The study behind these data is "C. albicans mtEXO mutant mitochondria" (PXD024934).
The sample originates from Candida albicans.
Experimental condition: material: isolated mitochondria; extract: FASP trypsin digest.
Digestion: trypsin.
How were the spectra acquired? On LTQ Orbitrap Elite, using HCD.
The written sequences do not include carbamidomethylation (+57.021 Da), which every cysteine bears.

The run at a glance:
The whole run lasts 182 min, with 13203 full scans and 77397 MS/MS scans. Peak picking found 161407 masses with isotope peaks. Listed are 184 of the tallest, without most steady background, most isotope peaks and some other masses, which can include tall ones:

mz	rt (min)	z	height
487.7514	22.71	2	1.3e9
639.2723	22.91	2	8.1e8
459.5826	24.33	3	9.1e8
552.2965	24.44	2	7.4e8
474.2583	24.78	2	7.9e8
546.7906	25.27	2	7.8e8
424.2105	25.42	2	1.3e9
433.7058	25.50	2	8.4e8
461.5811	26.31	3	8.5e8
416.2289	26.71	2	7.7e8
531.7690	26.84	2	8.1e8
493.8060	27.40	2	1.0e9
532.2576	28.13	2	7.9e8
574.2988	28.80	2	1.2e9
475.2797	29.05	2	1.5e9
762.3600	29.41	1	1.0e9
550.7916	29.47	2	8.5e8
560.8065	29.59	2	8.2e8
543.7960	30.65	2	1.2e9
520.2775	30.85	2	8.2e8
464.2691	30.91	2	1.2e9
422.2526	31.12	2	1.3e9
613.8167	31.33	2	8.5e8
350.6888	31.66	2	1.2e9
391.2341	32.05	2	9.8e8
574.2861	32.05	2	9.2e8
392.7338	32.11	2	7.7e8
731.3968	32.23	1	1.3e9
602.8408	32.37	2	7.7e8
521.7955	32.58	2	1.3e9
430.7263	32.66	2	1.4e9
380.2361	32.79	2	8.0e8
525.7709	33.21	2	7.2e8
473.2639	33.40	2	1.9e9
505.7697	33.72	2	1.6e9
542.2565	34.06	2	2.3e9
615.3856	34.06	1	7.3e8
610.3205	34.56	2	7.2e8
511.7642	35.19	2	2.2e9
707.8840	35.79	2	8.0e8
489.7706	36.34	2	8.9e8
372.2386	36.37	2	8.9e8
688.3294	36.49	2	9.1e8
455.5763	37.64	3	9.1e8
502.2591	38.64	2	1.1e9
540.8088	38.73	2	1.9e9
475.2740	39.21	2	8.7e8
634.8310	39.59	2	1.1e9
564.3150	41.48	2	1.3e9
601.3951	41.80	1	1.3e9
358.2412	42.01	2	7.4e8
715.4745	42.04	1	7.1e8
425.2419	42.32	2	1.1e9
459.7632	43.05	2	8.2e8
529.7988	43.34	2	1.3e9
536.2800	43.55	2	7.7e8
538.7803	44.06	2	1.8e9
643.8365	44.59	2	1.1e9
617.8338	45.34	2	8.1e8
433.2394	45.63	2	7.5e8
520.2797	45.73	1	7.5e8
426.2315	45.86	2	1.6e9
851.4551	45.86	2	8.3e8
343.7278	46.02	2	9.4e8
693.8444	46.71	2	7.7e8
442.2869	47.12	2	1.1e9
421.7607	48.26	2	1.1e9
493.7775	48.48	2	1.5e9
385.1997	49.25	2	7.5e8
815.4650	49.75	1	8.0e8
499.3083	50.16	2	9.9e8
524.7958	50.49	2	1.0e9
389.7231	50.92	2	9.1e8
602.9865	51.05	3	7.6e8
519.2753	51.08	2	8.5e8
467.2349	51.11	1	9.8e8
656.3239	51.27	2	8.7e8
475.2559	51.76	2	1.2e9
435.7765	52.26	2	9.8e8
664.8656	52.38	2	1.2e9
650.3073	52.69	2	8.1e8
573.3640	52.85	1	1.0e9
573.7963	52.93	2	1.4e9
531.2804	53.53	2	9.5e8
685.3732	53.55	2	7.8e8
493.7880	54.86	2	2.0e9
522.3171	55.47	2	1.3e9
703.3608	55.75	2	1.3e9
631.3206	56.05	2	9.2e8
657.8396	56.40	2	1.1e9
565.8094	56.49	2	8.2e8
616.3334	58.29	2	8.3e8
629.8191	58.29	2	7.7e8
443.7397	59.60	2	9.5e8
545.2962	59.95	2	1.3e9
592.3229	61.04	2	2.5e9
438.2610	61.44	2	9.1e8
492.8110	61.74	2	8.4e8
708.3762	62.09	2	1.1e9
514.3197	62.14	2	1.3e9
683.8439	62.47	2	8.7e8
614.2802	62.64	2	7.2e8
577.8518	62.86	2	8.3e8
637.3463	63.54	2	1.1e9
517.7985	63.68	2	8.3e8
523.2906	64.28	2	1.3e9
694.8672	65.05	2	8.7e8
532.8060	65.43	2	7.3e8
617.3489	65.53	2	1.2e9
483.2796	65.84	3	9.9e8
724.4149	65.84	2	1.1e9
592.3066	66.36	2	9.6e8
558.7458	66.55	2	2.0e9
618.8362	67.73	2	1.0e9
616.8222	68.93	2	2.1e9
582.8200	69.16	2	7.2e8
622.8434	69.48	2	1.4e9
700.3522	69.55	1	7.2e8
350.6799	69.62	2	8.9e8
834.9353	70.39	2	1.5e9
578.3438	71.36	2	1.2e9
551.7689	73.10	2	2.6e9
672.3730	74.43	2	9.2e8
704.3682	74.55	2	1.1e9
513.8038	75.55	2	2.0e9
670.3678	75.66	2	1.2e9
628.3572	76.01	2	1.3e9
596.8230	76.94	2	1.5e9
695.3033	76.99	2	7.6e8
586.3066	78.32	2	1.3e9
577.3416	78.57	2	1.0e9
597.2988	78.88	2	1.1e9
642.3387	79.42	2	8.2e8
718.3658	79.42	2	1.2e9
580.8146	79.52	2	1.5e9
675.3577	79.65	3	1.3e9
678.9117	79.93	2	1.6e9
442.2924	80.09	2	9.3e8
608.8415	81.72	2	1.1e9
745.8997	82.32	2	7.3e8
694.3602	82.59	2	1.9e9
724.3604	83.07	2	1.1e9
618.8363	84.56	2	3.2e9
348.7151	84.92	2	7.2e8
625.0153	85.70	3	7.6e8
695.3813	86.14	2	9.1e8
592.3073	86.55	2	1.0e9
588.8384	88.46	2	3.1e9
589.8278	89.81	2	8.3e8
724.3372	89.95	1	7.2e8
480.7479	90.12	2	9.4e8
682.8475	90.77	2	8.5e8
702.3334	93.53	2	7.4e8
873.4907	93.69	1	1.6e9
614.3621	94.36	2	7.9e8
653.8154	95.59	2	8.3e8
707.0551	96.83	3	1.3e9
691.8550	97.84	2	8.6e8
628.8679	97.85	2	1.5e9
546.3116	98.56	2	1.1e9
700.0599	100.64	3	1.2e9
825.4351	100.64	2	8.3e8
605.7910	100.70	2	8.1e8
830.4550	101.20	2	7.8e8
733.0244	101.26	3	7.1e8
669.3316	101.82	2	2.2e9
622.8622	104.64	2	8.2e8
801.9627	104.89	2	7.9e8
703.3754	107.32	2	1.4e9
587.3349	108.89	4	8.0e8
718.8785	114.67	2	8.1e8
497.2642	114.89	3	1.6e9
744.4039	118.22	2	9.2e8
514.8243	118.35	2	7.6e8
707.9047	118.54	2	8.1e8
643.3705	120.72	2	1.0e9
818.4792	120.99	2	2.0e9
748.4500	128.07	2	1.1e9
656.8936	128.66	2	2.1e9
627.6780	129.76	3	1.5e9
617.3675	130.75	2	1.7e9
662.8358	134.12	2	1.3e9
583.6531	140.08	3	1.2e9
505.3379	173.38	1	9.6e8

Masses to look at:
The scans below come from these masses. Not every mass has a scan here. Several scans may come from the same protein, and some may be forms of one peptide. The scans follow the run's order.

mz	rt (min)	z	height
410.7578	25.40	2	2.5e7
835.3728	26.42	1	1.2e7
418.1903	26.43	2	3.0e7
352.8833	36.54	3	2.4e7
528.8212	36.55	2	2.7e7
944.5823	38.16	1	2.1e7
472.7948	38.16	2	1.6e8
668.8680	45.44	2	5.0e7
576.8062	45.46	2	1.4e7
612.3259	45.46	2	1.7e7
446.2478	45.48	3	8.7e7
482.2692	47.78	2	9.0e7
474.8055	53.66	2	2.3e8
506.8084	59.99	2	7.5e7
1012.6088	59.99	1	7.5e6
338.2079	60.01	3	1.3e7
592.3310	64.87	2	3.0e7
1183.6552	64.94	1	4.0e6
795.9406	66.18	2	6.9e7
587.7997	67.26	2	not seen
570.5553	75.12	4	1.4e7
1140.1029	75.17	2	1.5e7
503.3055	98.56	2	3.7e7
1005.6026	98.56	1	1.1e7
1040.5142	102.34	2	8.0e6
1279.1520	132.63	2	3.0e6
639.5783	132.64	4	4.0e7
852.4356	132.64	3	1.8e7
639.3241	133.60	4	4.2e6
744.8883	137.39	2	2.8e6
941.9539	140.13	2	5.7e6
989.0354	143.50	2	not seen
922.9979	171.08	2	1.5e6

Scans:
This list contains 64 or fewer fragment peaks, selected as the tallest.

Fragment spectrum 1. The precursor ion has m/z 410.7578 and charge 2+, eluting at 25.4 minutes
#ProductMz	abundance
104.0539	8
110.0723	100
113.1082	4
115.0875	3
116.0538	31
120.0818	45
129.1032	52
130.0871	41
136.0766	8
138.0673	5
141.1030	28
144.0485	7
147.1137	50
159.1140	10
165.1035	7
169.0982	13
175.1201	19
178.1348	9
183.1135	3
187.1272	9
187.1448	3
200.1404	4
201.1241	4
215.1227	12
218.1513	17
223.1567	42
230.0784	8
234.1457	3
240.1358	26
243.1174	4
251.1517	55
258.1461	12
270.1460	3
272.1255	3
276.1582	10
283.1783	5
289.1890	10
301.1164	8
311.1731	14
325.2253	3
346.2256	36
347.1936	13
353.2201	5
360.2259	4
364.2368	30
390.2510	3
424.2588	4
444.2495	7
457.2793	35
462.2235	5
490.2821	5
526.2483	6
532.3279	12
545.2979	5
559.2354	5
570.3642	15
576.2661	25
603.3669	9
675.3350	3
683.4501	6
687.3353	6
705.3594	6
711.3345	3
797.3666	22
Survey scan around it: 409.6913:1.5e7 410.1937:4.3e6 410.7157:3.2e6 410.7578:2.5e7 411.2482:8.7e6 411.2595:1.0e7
Peak labels: 147.11: y1, 218.15: y2, 289.19: y3, 360.23: y4, 457.28: y5, 570.36: y6, 683.45: y7, 251.15: b2, 364.24: b3, 532.33: b5, 603.37: b6, 129.10: y1-H2O, 130.09: y1-NH3, 200.14: y2-H2O, 201.12: y2-NH3, 346.23: b3-H2O, 223.16: a2, 141.10: int. PA-CO, 169.10: int. PA, 240.14: int. PAA, 311.17: int. PAAA, 353.22: int. IPAA, 110.07: imm H
Putative IDs:
1. HLIPAAAK: 99%
From: Lon protease homolog, mitochondrial (PIM1, Q5A6N1)

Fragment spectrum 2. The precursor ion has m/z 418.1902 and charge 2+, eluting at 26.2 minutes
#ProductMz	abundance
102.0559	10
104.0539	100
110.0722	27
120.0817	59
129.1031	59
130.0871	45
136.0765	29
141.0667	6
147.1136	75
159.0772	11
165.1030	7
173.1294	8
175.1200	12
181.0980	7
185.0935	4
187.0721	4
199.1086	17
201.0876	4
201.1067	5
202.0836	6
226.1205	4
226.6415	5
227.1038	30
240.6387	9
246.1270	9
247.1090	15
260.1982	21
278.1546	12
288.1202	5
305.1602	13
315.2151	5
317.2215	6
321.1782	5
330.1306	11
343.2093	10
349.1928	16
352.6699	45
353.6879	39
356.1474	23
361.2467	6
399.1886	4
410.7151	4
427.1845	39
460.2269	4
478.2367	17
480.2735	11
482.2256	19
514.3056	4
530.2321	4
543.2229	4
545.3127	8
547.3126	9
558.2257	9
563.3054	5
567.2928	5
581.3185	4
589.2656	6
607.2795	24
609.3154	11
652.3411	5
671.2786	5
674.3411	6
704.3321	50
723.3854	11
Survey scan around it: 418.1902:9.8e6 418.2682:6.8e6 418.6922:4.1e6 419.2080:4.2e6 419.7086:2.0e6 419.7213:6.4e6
Peak labels: 147.11: y1, 278.15: y2, 349.19: y3, 478.24: y4, 607.28: y5, 704.33: y6, 352.67: y6^2+, 558.23: b5, 129.10: y1-H2O, 130.09: y1-NH3, 460.23: y4-H2O, 589.27: y5-H2O, 201.11: a2, 530.23: a5, 330.13: int. EEA, 356.15: int. PEE, 427.18: int. PEEA, 102.06: imm E, 104.05: imm M
Putative IDs:
1. MPEEAMK: 99%
From: Lon protease homolog, mitochondrial (PIM1, Q5A6N1)

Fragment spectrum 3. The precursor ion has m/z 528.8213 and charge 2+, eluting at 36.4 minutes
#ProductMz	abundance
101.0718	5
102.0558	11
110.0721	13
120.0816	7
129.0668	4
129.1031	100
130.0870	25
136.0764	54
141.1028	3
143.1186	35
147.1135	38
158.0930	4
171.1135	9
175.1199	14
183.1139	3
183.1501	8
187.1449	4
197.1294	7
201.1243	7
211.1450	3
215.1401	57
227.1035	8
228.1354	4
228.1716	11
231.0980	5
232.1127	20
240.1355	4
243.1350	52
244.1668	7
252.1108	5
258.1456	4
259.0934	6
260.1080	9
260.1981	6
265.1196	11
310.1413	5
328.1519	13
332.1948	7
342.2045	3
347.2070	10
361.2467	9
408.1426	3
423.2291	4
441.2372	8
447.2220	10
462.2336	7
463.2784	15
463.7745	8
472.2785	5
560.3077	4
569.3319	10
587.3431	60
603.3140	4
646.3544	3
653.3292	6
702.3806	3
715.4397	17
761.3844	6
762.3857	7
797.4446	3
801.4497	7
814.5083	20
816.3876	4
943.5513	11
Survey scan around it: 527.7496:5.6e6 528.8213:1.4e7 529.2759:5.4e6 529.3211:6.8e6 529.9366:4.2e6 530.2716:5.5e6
Peak labels: 147.11: y1, 260.20: y2, 361.25: y3, 587.34: y5, 715.44: y6, 814.51: y7, 943.55: y8, 472.28: y8^2+, 243.14: b2, 342.20: b3, 797.44: b7, 129.10: y1-H2O, 130.09: y1-NH3, 569.33: y5-H2O, 463.28: y8-H2O^2+, 215.14: a2, 310.14: int. PET-H2O, 328.15: int. PET, 441.24: int. PETL, 102.06: imm E
Putative IDs:
1. IEVKPETLK: 99%
From: Lon protease homolog, mitochondrial (PIM1, Q5A6N1)

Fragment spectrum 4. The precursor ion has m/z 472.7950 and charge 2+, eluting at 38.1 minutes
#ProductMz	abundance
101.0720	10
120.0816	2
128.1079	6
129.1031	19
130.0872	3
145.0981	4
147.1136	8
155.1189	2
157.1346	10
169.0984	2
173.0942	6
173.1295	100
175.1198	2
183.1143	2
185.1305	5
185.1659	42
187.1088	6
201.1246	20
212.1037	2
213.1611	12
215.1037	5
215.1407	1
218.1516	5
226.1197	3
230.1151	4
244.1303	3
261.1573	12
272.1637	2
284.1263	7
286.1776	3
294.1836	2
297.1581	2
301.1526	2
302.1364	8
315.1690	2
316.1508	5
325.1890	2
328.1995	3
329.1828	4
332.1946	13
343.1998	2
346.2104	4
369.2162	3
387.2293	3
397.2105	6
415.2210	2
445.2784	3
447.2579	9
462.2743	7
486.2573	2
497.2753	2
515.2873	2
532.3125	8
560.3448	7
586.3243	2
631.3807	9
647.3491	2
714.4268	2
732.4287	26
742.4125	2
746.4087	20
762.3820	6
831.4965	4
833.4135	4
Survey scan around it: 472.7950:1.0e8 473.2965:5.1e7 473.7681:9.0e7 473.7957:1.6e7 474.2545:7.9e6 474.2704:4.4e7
Peak labels: 147.11: y1, 218.15: y2, 346.21: y3, 447.26: y4, 560.34: y5, 631.38: y6, 732.43: y7, 831.50: y8, 213.16: b2, 129.10: y1-H2O, 130.09: y1-NH3, 201.12: y2-NH3, 328.20: y3-H2O, 329.18: y3-NH3, 272.16: y5-NH3^2+, 185.17: a2, 286.18: int. TAL, 301.15: int. TQA, 325.19: int. LTQ-H2O, 343.20: int. LTQ, 101.07: imm Q
Putative IDs:
1. IVTALTQAK: 99%
From: Lon protease homolog, mitochondrial (PIM1, Q5A6N1)
Probably mixed in: TVDVSIANK [z=2] - 261.16: y2, 316.15: b3, 332.19: y3, 415.22: b4, 445.28: y4, 532.31: y5, 746.41: y7

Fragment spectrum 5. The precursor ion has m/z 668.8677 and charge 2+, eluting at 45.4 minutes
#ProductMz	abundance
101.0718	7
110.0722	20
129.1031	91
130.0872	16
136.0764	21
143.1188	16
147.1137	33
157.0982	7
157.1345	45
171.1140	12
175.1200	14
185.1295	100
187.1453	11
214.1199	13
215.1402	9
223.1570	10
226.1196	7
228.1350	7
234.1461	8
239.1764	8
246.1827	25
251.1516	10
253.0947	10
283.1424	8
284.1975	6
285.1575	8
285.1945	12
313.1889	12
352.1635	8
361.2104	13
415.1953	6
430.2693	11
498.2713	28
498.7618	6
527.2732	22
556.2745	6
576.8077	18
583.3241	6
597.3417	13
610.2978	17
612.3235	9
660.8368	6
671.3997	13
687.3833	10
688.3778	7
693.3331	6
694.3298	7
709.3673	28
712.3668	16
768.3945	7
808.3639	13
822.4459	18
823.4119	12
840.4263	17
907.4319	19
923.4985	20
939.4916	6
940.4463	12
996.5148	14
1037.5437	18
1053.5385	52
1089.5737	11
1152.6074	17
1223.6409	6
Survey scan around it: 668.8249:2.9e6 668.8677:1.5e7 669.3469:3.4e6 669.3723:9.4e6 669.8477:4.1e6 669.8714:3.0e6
Peak labels: 147.11: y1, 246.18: y2, 361.21: y3, 498.27: y4, 597.34: y5, 712.37: y6, 840.43: y7, 939.49: y8, 996.51: y9, 498.76: y9^2+, 1053.54: y10, 527.27: y10^2+, 1152.61: y11, 576.81: y11^2+, 1223.64: y12, 612.32: y12^2+, 185.13: b2, 284.20: b3, 129.10: y1-H2O, 130.09: y1-NH3, 822.45: b9-NH3, 157.13: a2, 143.12: int. AV-CO, 157.10: int. VG, 171.11: int. AV, 214.12: int. VGG, 228.14: int. VQ, 253.09: int. HD, 285.16: int. GVQ, 313.19: int. VGGV, 352.16: int. DVH, 101.07: imm Q, 110.07: imm H
Putative IDs:
1. IAVGGVQDVHDVK: 99%
From: Lon protease homolog, mitochondrial (PIM1, Q5A6N1)
Probably mixed in: GDKNTIVSSFNR [z=2] - 175.12: y1, 415.20: b4, 610.30: y5, 709.37: y6, 923.50: y8, 1037.54: y9

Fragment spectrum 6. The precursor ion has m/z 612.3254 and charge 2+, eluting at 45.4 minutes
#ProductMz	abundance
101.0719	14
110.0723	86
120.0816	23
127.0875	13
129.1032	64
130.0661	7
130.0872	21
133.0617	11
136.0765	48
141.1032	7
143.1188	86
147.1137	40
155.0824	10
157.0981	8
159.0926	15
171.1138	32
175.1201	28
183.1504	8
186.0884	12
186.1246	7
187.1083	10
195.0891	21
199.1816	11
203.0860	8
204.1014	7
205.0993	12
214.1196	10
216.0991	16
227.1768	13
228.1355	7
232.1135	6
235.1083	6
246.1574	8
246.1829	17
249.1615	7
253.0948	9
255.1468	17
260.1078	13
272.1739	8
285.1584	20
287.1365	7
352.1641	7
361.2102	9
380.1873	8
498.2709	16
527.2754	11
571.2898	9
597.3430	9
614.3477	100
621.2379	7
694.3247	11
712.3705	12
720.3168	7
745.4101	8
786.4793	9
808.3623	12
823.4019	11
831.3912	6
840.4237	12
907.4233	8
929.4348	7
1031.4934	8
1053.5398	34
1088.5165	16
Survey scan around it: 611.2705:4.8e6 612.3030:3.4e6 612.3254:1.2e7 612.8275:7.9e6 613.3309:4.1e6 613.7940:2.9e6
Against scan 5, the neutral mass is about 113.08 Da lighter. The two peak together, so the shorter may have broken off the longer in the ion source. The peaks in common include that scan's y2, y3, y4, y5, y6, y7, y10 and y10^2+. Shifted by that mass: that scan's b3 to 171.11 (b2 here).
Peak labels: 147.11: y1, 246.18: y2, 361.21: y3, 498.27: y4, 597.34: y5, 712.37: y6, 840.42: y7, 1053.54: y10, 527.28: y10^2+, 171.11: b2, 228.14: b3, 285.16: b4, 129.10: y1-H2O, 130.09: y1-NH3, 823.40: y7-NH3, 143.12: a2, 214.12: int. VGG, 352.16: int. DVH, 101.07: imm Q, 110.07: imm H
Putative IDs:
1. AVGGVQDVHDVK: 99%
From: Lon protease homolog, mitochondrial (PIM1, Q5A6N1)

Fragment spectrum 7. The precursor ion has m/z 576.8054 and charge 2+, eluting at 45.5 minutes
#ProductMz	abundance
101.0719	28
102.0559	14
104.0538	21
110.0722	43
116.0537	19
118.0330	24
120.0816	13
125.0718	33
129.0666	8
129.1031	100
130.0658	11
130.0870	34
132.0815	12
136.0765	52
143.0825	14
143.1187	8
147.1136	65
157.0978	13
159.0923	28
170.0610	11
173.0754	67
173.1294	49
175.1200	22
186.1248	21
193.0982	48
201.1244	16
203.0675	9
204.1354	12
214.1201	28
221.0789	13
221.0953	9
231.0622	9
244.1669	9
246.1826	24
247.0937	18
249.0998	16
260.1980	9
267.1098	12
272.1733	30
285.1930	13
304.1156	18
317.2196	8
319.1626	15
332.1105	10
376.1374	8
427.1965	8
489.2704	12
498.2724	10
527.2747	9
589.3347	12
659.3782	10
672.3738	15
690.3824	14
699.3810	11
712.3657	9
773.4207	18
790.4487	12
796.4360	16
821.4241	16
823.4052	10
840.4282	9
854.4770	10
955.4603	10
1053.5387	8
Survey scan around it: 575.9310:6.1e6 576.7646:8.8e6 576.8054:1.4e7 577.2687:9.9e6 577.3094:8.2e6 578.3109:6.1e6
Relative to scan 6, the neutral mass is about 71.04 Da lighter. The two peak together, so the shorter may have broken off the longer in the ion source. Shared peaks include scan 6's y1, y2, y4, y6, y7, y10 and y10^2+. Shifted by that mass: scan 6's b3 to 157.10 (b2 here), b4 to 214.12 (b3 here).
Peak labels: 147.11: y1, 246.18: y2, 498.27: y4, 712.37: y6, 840.43: y7, 1053.54: y10, 527.27: y10^2+, 157.10: b2, 214.12: b3, 130.09: y1-NH3, 823.41: y7-NH3, 129.10: a2, 186.12: a3, 101.07: imm Q, 110.07: imm H
Putative IDs:
1. VGGVQDVHDVK: 99%
From: Lon protease homolog, mitochondrial (PIM1, Q5A6N1)

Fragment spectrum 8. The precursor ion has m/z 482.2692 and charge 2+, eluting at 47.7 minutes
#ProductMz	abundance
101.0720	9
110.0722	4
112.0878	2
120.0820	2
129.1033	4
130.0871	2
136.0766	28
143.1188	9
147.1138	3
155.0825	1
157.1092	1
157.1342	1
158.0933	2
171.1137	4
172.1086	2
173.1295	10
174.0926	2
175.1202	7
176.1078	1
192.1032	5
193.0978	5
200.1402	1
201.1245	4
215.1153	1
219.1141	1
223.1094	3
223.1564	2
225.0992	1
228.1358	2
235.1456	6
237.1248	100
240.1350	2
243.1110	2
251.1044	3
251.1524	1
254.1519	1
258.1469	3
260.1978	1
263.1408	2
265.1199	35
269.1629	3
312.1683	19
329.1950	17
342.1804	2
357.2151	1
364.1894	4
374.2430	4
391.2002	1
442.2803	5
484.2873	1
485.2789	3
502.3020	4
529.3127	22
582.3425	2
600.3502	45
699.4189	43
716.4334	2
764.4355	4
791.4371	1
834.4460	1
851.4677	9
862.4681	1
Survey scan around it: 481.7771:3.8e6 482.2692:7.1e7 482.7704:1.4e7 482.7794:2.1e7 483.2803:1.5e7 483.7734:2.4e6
Peak labels: 175.12: y1, 329.20: y3, 442.28: y4, 529.31: y5, 600.35: y6, 699.42: y7, 265.12: b2, 364.19: b3, 157.11: y1-H2O, 158.09: y1-NH3, 215.12: y2-NH3, 312.17: y3-NH3, 582.34: y6-H2O, 237.12: a2, 143.12: int. VA-CO, 155.08: int. PG, 171.11: int. VA, 235.15: int. YV-CO, 240.14: int. VAS-H2O, 258.15: int. VAS, 263.14: int. YV, 112.09: imm R-NH3, 136.08: imm Y
Putative IDs:
1. TYVASIPGR: 99%
From: Lon protease homolog, mitochondrial (PIM1, Q5A6N1)
Probably mixed in: ISYVQNLK [z=2] - 147.11: y1, 201.12: b2, 260.20: y2, 374.24: y3, 502.30: y4, 764.44: y6, 851.47: y7

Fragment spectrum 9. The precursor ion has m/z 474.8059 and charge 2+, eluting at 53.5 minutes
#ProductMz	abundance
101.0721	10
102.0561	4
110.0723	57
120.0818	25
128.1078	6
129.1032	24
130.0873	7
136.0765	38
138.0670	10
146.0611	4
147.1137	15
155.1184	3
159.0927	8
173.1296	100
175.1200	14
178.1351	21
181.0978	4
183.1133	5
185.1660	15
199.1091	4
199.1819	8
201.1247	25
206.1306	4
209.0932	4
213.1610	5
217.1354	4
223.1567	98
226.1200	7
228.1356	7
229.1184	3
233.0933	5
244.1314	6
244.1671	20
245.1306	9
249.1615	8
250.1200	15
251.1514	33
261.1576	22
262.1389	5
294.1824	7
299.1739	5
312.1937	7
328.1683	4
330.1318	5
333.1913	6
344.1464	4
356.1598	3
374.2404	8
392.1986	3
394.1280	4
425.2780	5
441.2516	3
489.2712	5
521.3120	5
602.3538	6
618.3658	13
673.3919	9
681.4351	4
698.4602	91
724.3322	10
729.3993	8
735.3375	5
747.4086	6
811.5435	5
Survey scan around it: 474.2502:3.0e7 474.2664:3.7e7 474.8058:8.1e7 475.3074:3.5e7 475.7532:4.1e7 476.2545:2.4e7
Peak labels: -
Putative IDs: no confident match

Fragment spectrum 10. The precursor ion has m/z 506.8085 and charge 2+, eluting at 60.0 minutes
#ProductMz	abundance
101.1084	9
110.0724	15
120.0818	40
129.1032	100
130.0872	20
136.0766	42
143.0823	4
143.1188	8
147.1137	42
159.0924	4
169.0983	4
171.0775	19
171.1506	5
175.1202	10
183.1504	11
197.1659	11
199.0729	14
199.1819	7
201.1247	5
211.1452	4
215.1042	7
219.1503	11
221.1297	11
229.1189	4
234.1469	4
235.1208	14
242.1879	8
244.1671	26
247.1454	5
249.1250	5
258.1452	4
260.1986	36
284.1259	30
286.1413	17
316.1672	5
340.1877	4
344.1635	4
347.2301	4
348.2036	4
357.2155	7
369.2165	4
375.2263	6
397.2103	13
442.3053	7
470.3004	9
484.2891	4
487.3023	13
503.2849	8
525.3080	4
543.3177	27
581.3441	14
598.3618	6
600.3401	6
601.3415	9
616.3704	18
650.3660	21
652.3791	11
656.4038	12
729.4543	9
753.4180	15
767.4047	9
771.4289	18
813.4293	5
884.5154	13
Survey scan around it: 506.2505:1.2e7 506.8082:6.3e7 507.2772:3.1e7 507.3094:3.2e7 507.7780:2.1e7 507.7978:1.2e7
Peak labels: 147.11: y1, 260.20: y2, 375.23: y3, 543.32: y5, 656.40: y6, 771.43: y7, 884.52: y8, 242.19: b2, 357.22: b3, 470.30: b4, 753.42: b7, 129.10: y1-H2O, 130.09: y1-NH3, 525.31: y5-H2O, 340.19: b3-NH3, 101.11: a1, 442.31: a4, 284.13: int. PAD, 397.21: int. DLPA
Putative IDs:
1. KLDLPADLK: 99%
From: Lon protease homolog, mitochondrial (PIM1, Q5A6N1)
Probably mixed in: GDLILTGTPK [z=2] - 244.17: y2, 286.14: b3, 503.28: y5, 616.37: y6, 729.45: y7

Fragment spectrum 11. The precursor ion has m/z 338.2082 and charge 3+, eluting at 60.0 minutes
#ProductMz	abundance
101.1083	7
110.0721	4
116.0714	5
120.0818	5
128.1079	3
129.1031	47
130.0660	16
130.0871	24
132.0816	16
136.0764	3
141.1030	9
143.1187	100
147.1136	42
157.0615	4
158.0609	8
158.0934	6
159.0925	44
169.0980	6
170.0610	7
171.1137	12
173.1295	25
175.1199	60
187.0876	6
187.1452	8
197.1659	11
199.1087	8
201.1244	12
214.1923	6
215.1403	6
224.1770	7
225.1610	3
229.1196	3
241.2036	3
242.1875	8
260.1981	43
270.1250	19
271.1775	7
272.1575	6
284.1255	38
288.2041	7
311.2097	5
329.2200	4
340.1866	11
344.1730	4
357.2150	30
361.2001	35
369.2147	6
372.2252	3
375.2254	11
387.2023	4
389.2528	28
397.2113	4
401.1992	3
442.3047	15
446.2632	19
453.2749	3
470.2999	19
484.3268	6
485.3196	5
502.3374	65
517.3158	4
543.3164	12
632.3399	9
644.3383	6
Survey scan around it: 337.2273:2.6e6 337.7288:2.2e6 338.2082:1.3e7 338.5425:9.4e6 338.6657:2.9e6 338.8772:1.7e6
Same neutral mass as scan 10, in a different charge state and at about the same time. The peaks in common include scan 10's b2, b3, b4, y1, y2, y3 and y5.
Peak labels: 147.11: y1, 260.20: y2, 375.23: y3, 446.26: y4, 543.32: y5, 242.19: b2, 357.22: b3, 470.30: b4, 129.10: y1-H2O, 130.09: y1-NH3, 224.18: b2-H2O, 225.16: b2-NH3, 340.19: b3-NH3, 453.27: b4-NH3, 101.11: a1, 214.19: a2, 329.22: a3, 442.30: a4, 284.13: int. PAD, 397.21: int. DLPA
Putative IDs:
1. KLDLPADLK: 99%
From: Lon protease homolog, mitochondrial (PIM1, Q5A6N1)

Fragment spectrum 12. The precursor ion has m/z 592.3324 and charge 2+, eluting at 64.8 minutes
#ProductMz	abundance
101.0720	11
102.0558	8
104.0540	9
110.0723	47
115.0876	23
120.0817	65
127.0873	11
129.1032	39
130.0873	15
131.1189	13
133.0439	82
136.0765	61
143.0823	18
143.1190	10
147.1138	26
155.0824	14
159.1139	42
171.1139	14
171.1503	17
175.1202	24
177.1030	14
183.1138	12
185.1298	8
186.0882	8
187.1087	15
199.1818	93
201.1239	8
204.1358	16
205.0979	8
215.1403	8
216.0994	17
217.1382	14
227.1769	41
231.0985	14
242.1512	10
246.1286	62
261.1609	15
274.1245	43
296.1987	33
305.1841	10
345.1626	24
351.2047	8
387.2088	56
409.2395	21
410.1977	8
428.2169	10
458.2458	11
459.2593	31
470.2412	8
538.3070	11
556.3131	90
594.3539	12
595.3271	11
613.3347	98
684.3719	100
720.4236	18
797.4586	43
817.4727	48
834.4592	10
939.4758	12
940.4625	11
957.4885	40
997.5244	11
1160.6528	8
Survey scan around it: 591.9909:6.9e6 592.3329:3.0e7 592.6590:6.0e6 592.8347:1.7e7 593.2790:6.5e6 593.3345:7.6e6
Peak labels: 147.11: y1, 204.14: y2, 305.18: y3, 459.26: y5, 556.31: y6, 613.33: y7, 684.37: y8, 797.46: y9, 957.49: y10, 227.18: b2, 387.21: b3, 129.10: y1-H2O, 130.09: y1-NH3, 187.11: y2-NH3, 538.31: y6-H2O, 595.33: y7-H2O, 939.48: y10-H2O, 940.46: y10-NH3, 470.24: y10-H2O^2+, 199.18: a2, 127.09: int. GP-CO, 155.08: int. GP, 185.13: int. LA, 216.10: int. GTG, 242.15: int. LAG, 246.13: int. LC-CO, 274.12: int. LC, 345.16: int. CLA, 458.25: int. LCLA, 133.04: imm C(cam)
Putative IDs:
1. ILCLAGPPGTGK: 99%
From: Lon protease homolog, mitochondrial (PIM1, Q5A6N1)

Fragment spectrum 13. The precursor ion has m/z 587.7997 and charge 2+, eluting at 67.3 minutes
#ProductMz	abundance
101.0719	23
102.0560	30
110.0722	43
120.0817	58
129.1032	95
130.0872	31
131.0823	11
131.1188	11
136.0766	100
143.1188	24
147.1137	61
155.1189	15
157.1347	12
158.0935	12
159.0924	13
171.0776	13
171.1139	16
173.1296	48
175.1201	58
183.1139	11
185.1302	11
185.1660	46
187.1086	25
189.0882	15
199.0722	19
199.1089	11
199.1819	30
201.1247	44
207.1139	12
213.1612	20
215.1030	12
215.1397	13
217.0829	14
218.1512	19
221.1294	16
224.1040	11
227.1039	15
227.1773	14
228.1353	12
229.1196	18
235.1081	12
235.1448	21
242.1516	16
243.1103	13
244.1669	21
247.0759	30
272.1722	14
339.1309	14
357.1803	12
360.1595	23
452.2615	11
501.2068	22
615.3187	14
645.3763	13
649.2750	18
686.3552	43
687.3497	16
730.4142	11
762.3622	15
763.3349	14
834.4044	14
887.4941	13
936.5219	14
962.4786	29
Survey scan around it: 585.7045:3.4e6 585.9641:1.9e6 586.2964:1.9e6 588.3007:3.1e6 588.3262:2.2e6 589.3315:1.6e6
Peak labels: 147.11: y1, 218.15: y2, 615.32: y5, 686.36: y6, 217.08: b2, 129.10: y1-H2O, 130.09: y1-NH3, 201.12: y2-NH3, 199.07: b2-H2O, 102.06: a1, 189.09: a2, 120.08: imm F, 136.08: imm Y
Putative IDs:
1. ESASIAYSFAK picked at isotope +1: 99%
From: Lon protease homolog, mitochondrial (PIM1, Q5A6N1)

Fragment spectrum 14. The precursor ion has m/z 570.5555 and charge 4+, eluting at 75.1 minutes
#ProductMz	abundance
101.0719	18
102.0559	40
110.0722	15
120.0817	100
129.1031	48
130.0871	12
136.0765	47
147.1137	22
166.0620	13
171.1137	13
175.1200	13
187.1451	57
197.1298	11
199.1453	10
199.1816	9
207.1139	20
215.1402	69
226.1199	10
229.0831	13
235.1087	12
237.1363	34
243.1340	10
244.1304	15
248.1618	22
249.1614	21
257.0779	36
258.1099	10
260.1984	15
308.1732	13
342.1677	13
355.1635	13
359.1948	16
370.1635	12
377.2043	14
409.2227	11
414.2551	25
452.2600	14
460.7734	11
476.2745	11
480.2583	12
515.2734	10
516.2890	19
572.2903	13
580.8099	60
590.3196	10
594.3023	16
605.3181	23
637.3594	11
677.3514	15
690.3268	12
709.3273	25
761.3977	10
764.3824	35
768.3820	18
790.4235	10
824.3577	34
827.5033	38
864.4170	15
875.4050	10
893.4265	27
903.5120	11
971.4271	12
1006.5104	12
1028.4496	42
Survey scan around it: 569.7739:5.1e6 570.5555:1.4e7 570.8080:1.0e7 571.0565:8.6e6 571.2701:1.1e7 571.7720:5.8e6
Peak labels: 147.11: y1, 248.16: y2, 377.20: y3, 476.27: y4, 590.32: y5, 677.35: y6, 764.38: y7, 893.43: y8, 1006.51: y9, 237.14: b2, 308.17: b3, 790.42: b7, 903.51: b8, 452.26: b8^2+, 516.29: b9^2+, 580.81: b10^2+, 129.10: y1-H2O, 130.09: y1-NH3, 359.19: y3-H2O, 355.16: int. PEQ, 101.07: imm Q, 102.06: imm E, 110.07: imm H
Putative IDs:
1. VHAKPEQIQEILESSNVETK: 99%
From: Lon protease homolog, mitochondrial (PIM1, Q5A6N1)
Probably mixed in: LGFDDNASFR [z=2] - 171.11: b2, 175.12: y1, 409.22: y3, 480.26: y4, 594.30: y5, 709.33: y6, 824.36: y7, 971.43: y8, 1028.45: y9

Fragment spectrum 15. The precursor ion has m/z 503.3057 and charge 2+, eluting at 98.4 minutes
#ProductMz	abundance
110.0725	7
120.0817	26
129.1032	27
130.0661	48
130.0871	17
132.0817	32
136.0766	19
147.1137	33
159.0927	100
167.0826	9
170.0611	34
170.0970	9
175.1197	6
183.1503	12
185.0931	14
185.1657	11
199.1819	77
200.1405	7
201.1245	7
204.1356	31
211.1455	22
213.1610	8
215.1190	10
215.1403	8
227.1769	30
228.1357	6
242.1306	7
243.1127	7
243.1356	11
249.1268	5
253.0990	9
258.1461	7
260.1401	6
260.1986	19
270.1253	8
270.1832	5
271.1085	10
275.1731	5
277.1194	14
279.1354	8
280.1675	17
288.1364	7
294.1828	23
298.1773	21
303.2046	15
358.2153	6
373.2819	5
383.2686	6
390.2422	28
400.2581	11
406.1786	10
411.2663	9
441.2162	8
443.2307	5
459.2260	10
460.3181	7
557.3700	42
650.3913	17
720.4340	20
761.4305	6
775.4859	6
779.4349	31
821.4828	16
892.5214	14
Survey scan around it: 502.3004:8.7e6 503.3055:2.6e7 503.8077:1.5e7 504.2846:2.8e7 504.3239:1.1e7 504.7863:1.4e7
Peak labels: 147.11: y1, 204.14: y2, 303.20: y3, 650.39: y6, 779.43: y7, 892.52: y8, 227.18: b2, 129.10: y1-H2O, 130.09: y1-NH3, 761.43: y7-H2O, 199.18: a2, 120.08: imm F
Putative IDs:
1. ILEFISVGK: 99%
From: Lon protease homolog, mitochondrial (PIM1, Q5A6N1)
Probably mixed in: WTYPSILK [z=2] - 260.20: y2, 288.14: b2, 373.28: y3, 460.32: y4, 557.37: y5, 720.43: y6, 821.48: y7

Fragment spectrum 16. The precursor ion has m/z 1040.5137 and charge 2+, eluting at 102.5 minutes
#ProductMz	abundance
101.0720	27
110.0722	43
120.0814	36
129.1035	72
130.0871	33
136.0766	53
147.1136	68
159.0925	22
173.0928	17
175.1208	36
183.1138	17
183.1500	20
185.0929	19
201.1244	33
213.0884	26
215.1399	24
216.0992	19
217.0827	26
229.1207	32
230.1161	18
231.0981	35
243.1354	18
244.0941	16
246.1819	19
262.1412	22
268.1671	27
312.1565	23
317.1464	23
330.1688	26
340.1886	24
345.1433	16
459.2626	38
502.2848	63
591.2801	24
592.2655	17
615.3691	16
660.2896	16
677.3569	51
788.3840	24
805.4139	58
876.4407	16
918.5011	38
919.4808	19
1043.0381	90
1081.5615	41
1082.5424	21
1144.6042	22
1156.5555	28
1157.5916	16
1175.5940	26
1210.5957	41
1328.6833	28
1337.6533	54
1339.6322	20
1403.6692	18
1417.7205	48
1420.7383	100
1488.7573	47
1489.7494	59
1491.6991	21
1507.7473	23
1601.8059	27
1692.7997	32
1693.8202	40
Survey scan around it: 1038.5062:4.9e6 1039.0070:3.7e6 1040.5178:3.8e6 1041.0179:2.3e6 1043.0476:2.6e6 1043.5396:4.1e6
Peak labels: 147.11: y1, 246.18: y2, 677.36: y6, 805.41: y7, 918.50: y8, 1081.56: y9, 1210.60: y10, 1420.74: y12, 1507.75: y13, 229.12: b2, 330.17: b3, 660.29: b6, 1403.67: b12, 129.10: y1-H2O, 130.09: y1-NH3, 788.38: y7-NH3, 1489.75: y13-H2O, 312.16: b3-H2O, 201.12: a2, 340.19: int. PIE, 345.14: int. TEN, 101.07: imm Q, 136.08: imm Y
Putative IDs:
1. IDTENSPIEYIQSNTEVK: 99%
From: Lon protease homolog, mitochondrial (PIM1, Q5A6N1)

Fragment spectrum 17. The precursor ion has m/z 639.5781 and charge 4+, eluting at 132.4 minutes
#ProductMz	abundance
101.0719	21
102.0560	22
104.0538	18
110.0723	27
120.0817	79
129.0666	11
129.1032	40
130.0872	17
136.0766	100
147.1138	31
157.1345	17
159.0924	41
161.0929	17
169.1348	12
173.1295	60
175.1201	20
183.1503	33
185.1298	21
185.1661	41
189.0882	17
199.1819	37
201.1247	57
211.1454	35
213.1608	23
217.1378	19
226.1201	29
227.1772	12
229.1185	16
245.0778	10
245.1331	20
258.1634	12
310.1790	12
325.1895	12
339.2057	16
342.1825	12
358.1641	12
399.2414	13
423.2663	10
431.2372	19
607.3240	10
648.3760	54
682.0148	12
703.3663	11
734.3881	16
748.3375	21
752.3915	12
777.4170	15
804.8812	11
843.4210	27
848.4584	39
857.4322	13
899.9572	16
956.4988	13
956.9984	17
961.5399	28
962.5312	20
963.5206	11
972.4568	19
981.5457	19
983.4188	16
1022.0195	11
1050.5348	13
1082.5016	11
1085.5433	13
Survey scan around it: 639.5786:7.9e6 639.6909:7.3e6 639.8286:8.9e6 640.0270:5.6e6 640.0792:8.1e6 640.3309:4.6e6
Peak labels: 175.12: y1, 431.24: y5, 857.43: y9, 972.46: y10, 1085.54: y11, 607.32: y12^2+, 843.42: y16^2+, 899.96: y17^2+, 956.50: y18^2+, 1022.02: y19^2+, 189.09: b2, 161.09: a2, 102.06: imm E, 104.05: imm M, 110.07: imm H, 957.00: y18^2+ isotope
Putative IDs:
1. TSNPLMLIDEIDKLDTTSHGGAAR: 90%
From: Lon protease homolog, mitochondrial (PIM1, Q5A6N1)

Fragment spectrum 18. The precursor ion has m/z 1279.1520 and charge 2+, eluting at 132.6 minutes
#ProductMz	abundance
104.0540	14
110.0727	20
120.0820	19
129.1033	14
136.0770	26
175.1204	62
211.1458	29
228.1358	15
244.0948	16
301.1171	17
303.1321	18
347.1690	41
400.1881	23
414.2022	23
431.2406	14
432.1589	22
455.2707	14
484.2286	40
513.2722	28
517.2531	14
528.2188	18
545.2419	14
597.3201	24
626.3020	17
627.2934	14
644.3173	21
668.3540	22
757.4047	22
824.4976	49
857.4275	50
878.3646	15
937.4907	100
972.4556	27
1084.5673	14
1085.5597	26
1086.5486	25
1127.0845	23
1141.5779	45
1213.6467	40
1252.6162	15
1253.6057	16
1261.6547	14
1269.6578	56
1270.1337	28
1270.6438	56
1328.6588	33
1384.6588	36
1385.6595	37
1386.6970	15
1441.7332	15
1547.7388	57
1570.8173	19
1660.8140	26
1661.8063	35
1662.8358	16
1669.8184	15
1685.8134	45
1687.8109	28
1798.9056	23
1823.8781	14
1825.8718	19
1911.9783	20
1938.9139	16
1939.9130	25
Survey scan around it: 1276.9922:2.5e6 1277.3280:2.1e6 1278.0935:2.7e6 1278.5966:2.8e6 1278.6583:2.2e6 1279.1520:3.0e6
Peak labels: 175.12: y1, 431.24: y5, 857.43: y9, 972.46: y10, 1085.56: y11, 1213.65: y12, 1328.66: y13, 1441.73: y14, 1570.82: y15, 1685.81: y16, 1798.91: y17, 1911.98: y18, 1127.08: y21^2+, 303.13: b3, 400.19: b4, 513.27: b5, 644.32: b6, 757.40: b7, 414.20: y5-NH3, 626.30: b6-H2O, 627.29: b6-NH3, 1269.66: precursor-NH3^2+, 455.27: int. PLML, 104.05: imm M, 110.07: imm H
Putative IDs:
1. TSNPLMLIDEIDKLDTTSHGGAAR picked at isotope +2: 99%
From: Lon protease homolog, mitochondrial (PIM1, Q5A6N1)

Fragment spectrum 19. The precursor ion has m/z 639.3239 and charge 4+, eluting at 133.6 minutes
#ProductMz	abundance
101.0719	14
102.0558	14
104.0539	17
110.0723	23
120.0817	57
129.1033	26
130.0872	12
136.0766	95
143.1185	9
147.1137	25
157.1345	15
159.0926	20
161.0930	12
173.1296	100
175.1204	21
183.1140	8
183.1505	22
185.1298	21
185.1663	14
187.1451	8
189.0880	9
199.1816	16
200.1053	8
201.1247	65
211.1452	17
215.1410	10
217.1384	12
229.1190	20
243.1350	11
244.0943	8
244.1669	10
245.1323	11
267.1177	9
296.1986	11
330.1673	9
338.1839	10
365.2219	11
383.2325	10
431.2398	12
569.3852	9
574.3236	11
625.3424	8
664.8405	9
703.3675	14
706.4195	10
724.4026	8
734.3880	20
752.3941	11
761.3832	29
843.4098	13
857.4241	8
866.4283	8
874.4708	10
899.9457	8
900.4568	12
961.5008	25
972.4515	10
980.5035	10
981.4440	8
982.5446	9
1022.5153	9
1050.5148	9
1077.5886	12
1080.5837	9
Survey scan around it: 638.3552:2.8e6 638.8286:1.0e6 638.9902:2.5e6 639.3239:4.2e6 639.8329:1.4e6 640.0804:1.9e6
Peak labels: 175.12: y1, 431.24: y5, 857.42: y9, 972.45: y10, 664.84: y13^2+, 843.41: y16^2+, 189.09: b2, 899.95: b16^2+, 161.09: a2, 102.06: imm E, 104.05: imm M, 110.07: imm H
Putative IDs:
1. TSN[Ammonia-loss]PLM[Oxidation]LIDEIDKLDTTSHGGAAR: 35%
2. another sequence or form: 65%
From: Lon protease homolog, mitochondrial (PIM1, Q5A6N1), if the peptide is right

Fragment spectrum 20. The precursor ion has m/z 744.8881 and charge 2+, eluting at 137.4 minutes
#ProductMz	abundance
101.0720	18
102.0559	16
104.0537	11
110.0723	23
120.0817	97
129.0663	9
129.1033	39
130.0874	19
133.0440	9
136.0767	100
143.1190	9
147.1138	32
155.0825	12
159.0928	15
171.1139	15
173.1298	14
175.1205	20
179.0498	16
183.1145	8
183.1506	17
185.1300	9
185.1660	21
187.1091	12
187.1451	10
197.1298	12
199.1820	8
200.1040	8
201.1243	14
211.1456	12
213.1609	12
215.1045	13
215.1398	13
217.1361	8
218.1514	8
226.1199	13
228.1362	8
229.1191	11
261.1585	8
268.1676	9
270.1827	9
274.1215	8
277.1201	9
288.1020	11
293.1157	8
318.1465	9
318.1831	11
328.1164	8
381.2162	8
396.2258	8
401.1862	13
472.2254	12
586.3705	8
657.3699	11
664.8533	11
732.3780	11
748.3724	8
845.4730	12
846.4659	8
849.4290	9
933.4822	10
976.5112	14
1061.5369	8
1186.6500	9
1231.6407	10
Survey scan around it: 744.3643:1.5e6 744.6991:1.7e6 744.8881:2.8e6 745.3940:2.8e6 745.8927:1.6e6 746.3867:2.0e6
Peak labels: 147.11: y1, 732.38: y6, 845.47: y7, 976.51: y8, 1186.65: y10, 129.10: y1-H2O, 130.09: y1-NH3, 102.06: imm E, 104.05: imm M
Putative IDs:
1. TSNPLMLIDEIDK: 90%
From: Lon protease homolog, mitochondrial (PIM1, Q5A6N1)

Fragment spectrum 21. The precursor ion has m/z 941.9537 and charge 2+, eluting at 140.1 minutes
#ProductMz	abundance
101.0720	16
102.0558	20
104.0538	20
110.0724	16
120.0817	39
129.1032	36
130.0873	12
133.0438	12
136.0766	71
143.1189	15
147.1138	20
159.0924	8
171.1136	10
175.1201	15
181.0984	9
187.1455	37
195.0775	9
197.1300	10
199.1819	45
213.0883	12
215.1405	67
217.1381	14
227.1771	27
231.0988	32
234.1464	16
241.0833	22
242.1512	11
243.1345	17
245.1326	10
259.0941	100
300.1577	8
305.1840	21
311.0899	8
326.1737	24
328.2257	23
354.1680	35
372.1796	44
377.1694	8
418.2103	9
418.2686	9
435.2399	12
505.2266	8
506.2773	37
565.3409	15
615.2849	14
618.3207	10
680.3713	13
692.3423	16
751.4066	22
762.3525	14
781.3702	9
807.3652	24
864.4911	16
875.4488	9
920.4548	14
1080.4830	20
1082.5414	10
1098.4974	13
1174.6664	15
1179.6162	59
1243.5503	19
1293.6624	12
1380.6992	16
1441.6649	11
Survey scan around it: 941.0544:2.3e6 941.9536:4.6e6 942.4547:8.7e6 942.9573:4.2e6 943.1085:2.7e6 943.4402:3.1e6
Peak labels: 147.11: y1, 234.15: y2, 305.18: y3, 418.27: y4, 565.34: y5, 680.37: y6, 751.41: y7, 864.49: y8, 1179.62: y11, 1293.66: y12, 1380.70: y13, 259.09: b2, 372.18: b3, 129.10: y1-H2O, 130.09: y1-NH3, 241.08: b2-H2O, 354.17: b3-H2O, 102.06: a1, 231.10: a2, 215.14: int. EI-CO, 217.14: int. IM-CO, 243.13: int. EI, 245.13: int. IM, 300.16: int. LAD, 615.28: int. PSMLAD, 104.05: imm M, 120.08: imm F
Putative IDs:
1. EEIMSNPSMLADFIASK: 99%
From: Lon protease homolog, mitochondrial (PIM1, Q5A6N1)

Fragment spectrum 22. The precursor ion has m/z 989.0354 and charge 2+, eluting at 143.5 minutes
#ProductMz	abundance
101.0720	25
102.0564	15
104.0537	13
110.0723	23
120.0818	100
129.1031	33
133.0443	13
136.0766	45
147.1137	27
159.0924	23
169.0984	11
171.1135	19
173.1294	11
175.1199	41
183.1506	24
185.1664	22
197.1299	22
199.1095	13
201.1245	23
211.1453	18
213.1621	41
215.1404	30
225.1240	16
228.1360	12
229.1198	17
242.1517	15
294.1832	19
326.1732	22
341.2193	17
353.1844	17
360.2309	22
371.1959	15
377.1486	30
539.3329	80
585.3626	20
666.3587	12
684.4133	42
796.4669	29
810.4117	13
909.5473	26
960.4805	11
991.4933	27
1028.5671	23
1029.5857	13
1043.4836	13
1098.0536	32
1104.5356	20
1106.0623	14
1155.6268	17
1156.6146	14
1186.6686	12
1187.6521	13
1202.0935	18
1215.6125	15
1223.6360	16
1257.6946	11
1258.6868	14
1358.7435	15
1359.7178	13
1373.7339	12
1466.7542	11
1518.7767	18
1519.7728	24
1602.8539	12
Peak labels: 175.12: y1, 539.33: y5, 796.47: y8, 909.55: y9, 1186.67: y11, 1257.69: y12, 1358.74: y13, 1518.78: y14, 213.16: b2, 360.23: b3, 185.17: a2, 120.08: imm F, 133.04: imm C(cam), 136.08: imm Y, 1519.77: y14 isotope
Putative IDs:
1. VLFVCTANYLGSIPGPLR: 90%
From: Lon protease homolog, mitochondrial (PIM1, Q5A6N1)

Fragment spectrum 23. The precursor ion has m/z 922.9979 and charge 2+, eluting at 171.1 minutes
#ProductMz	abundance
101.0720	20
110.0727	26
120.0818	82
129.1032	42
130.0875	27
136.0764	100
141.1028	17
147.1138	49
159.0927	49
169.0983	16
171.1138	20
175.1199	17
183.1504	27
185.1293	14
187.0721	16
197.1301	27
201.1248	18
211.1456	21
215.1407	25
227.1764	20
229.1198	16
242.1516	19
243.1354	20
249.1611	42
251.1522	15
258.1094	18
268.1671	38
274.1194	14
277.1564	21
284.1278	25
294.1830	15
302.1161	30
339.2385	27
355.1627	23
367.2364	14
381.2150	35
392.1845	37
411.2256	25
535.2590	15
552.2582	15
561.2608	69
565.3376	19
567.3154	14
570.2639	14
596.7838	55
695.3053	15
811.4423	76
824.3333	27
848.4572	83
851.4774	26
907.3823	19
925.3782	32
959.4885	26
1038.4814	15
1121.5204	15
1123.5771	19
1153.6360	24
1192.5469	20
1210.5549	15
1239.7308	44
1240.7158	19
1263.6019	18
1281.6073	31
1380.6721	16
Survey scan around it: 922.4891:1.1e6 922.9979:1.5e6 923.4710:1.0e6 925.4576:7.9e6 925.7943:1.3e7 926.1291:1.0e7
Peak labels: 147.11: y1, 411.23: y3, 567.32: y5, 811.44: y7, 1153.64: y10, 277.16: b2, 392.18: b3, 129.10: y1-H2O, 130.09: y1-NH3, 249.16: a2, 101.07: imm Q, 120.08: imm F, 136.08: imm Y, 159.09: imm W
Putative IDs:
1. YLDWLTQIPFGVYTK picked at isotope +1: 90%
From: Lon protease homolog, mitochondrial (PIM1, Q5A6N1)

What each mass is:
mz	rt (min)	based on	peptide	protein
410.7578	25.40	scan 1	HLIPAAAK	PIM1
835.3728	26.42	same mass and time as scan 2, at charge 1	MPEEAMK	PIM1
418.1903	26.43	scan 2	MPEEAMK	PIM1
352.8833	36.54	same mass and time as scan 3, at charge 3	IEVKPETLK	PIM1
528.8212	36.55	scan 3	IEVKPETLK	PIM1
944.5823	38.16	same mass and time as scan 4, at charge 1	IVTALTQAK	PIM1
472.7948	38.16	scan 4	IVTALTQAK	PIM1
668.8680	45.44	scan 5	IAVGGVQDVHDVK	PIM1
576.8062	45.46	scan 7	VGGVQDVHDVK	PIM1
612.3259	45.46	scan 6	AVGGVQDVHDVK	PIM1
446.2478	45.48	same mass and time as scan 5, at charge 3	IAVGGVQDVHDVK	PIM1
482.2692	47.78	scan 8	TYVASIPGR	PIM1
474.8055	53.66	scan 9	unassigned	-
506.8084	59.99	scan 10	KLDLPADLK	PIM1
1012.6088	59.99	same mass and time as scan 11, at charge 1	KLDLPADLK	PIM1
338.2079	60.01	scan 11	KLDLPADLK	PIM1
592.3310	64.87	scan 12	ILCLAGPPGTGK	PIM1
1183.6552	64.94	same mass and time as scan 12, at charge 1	ILCLAGPPGTGK	PIM1
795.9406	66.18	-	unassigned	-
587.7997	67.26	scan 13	ESASIAYSFAK picked at isotope +1	PIM1
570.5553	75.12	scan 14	VHAKPEQIQEILESSNVETK	PIM1
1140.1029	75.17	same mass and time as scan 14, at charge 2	VHAKPEQIQEILESSNVETK	PIM1
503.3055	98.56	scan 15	ILEFISVGK	PIM1
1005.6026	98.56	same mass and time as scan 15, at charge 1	ILEFISVGK	PIM1
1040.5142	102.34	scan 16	IDTENSPIEYIQSNTEVK	PIM1
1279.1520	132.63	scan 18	TSNPLMLIDEIDKLDTTSHGGAAR picked at isotope +2	PIM1
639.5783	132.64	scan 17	TSNPLMLIDEIDKLDTTSHGGAAR	PIM1
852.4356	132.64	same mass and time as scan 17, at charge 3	TSNPLMLIDEIDKLDTTSHGGAAR	PIM1
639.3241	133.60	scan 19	TSN[Ammonia-loss]PLM[Oxidation]LIDEIDKLDTTSHGGAAR (only a guess)	PIM1, if the peptide is right
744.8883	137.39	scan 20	TSNPLMLIDEIDK	PIM1
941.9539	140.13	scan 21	EEIMSNPSMLADFIASK	PIM1
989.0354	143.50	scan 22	VLFVCTANYLGSIPGPLR	PIM1
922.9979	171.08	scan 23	YLDWLTQIPFGVYTK picked at isotope +1	PIM1

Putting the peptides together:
- Scans 1, 2, 3, 4, 5, 6, 7, 8, 10, 11, 12, 13, 14, 15, 16, 17, 18, 20, 21, 22 and 23: 19 peptides of Lon protease homolog, mitochondrial (PIM1, Q5A6N1). These scans cover residues 352-388, 457-463, 486-500, 526-534, 543-554, 572-584, 589-630, 658-675, 698-705, 788-805, 828-845 and 912-922 of its 1078 residues. Scan 19 may belong here too.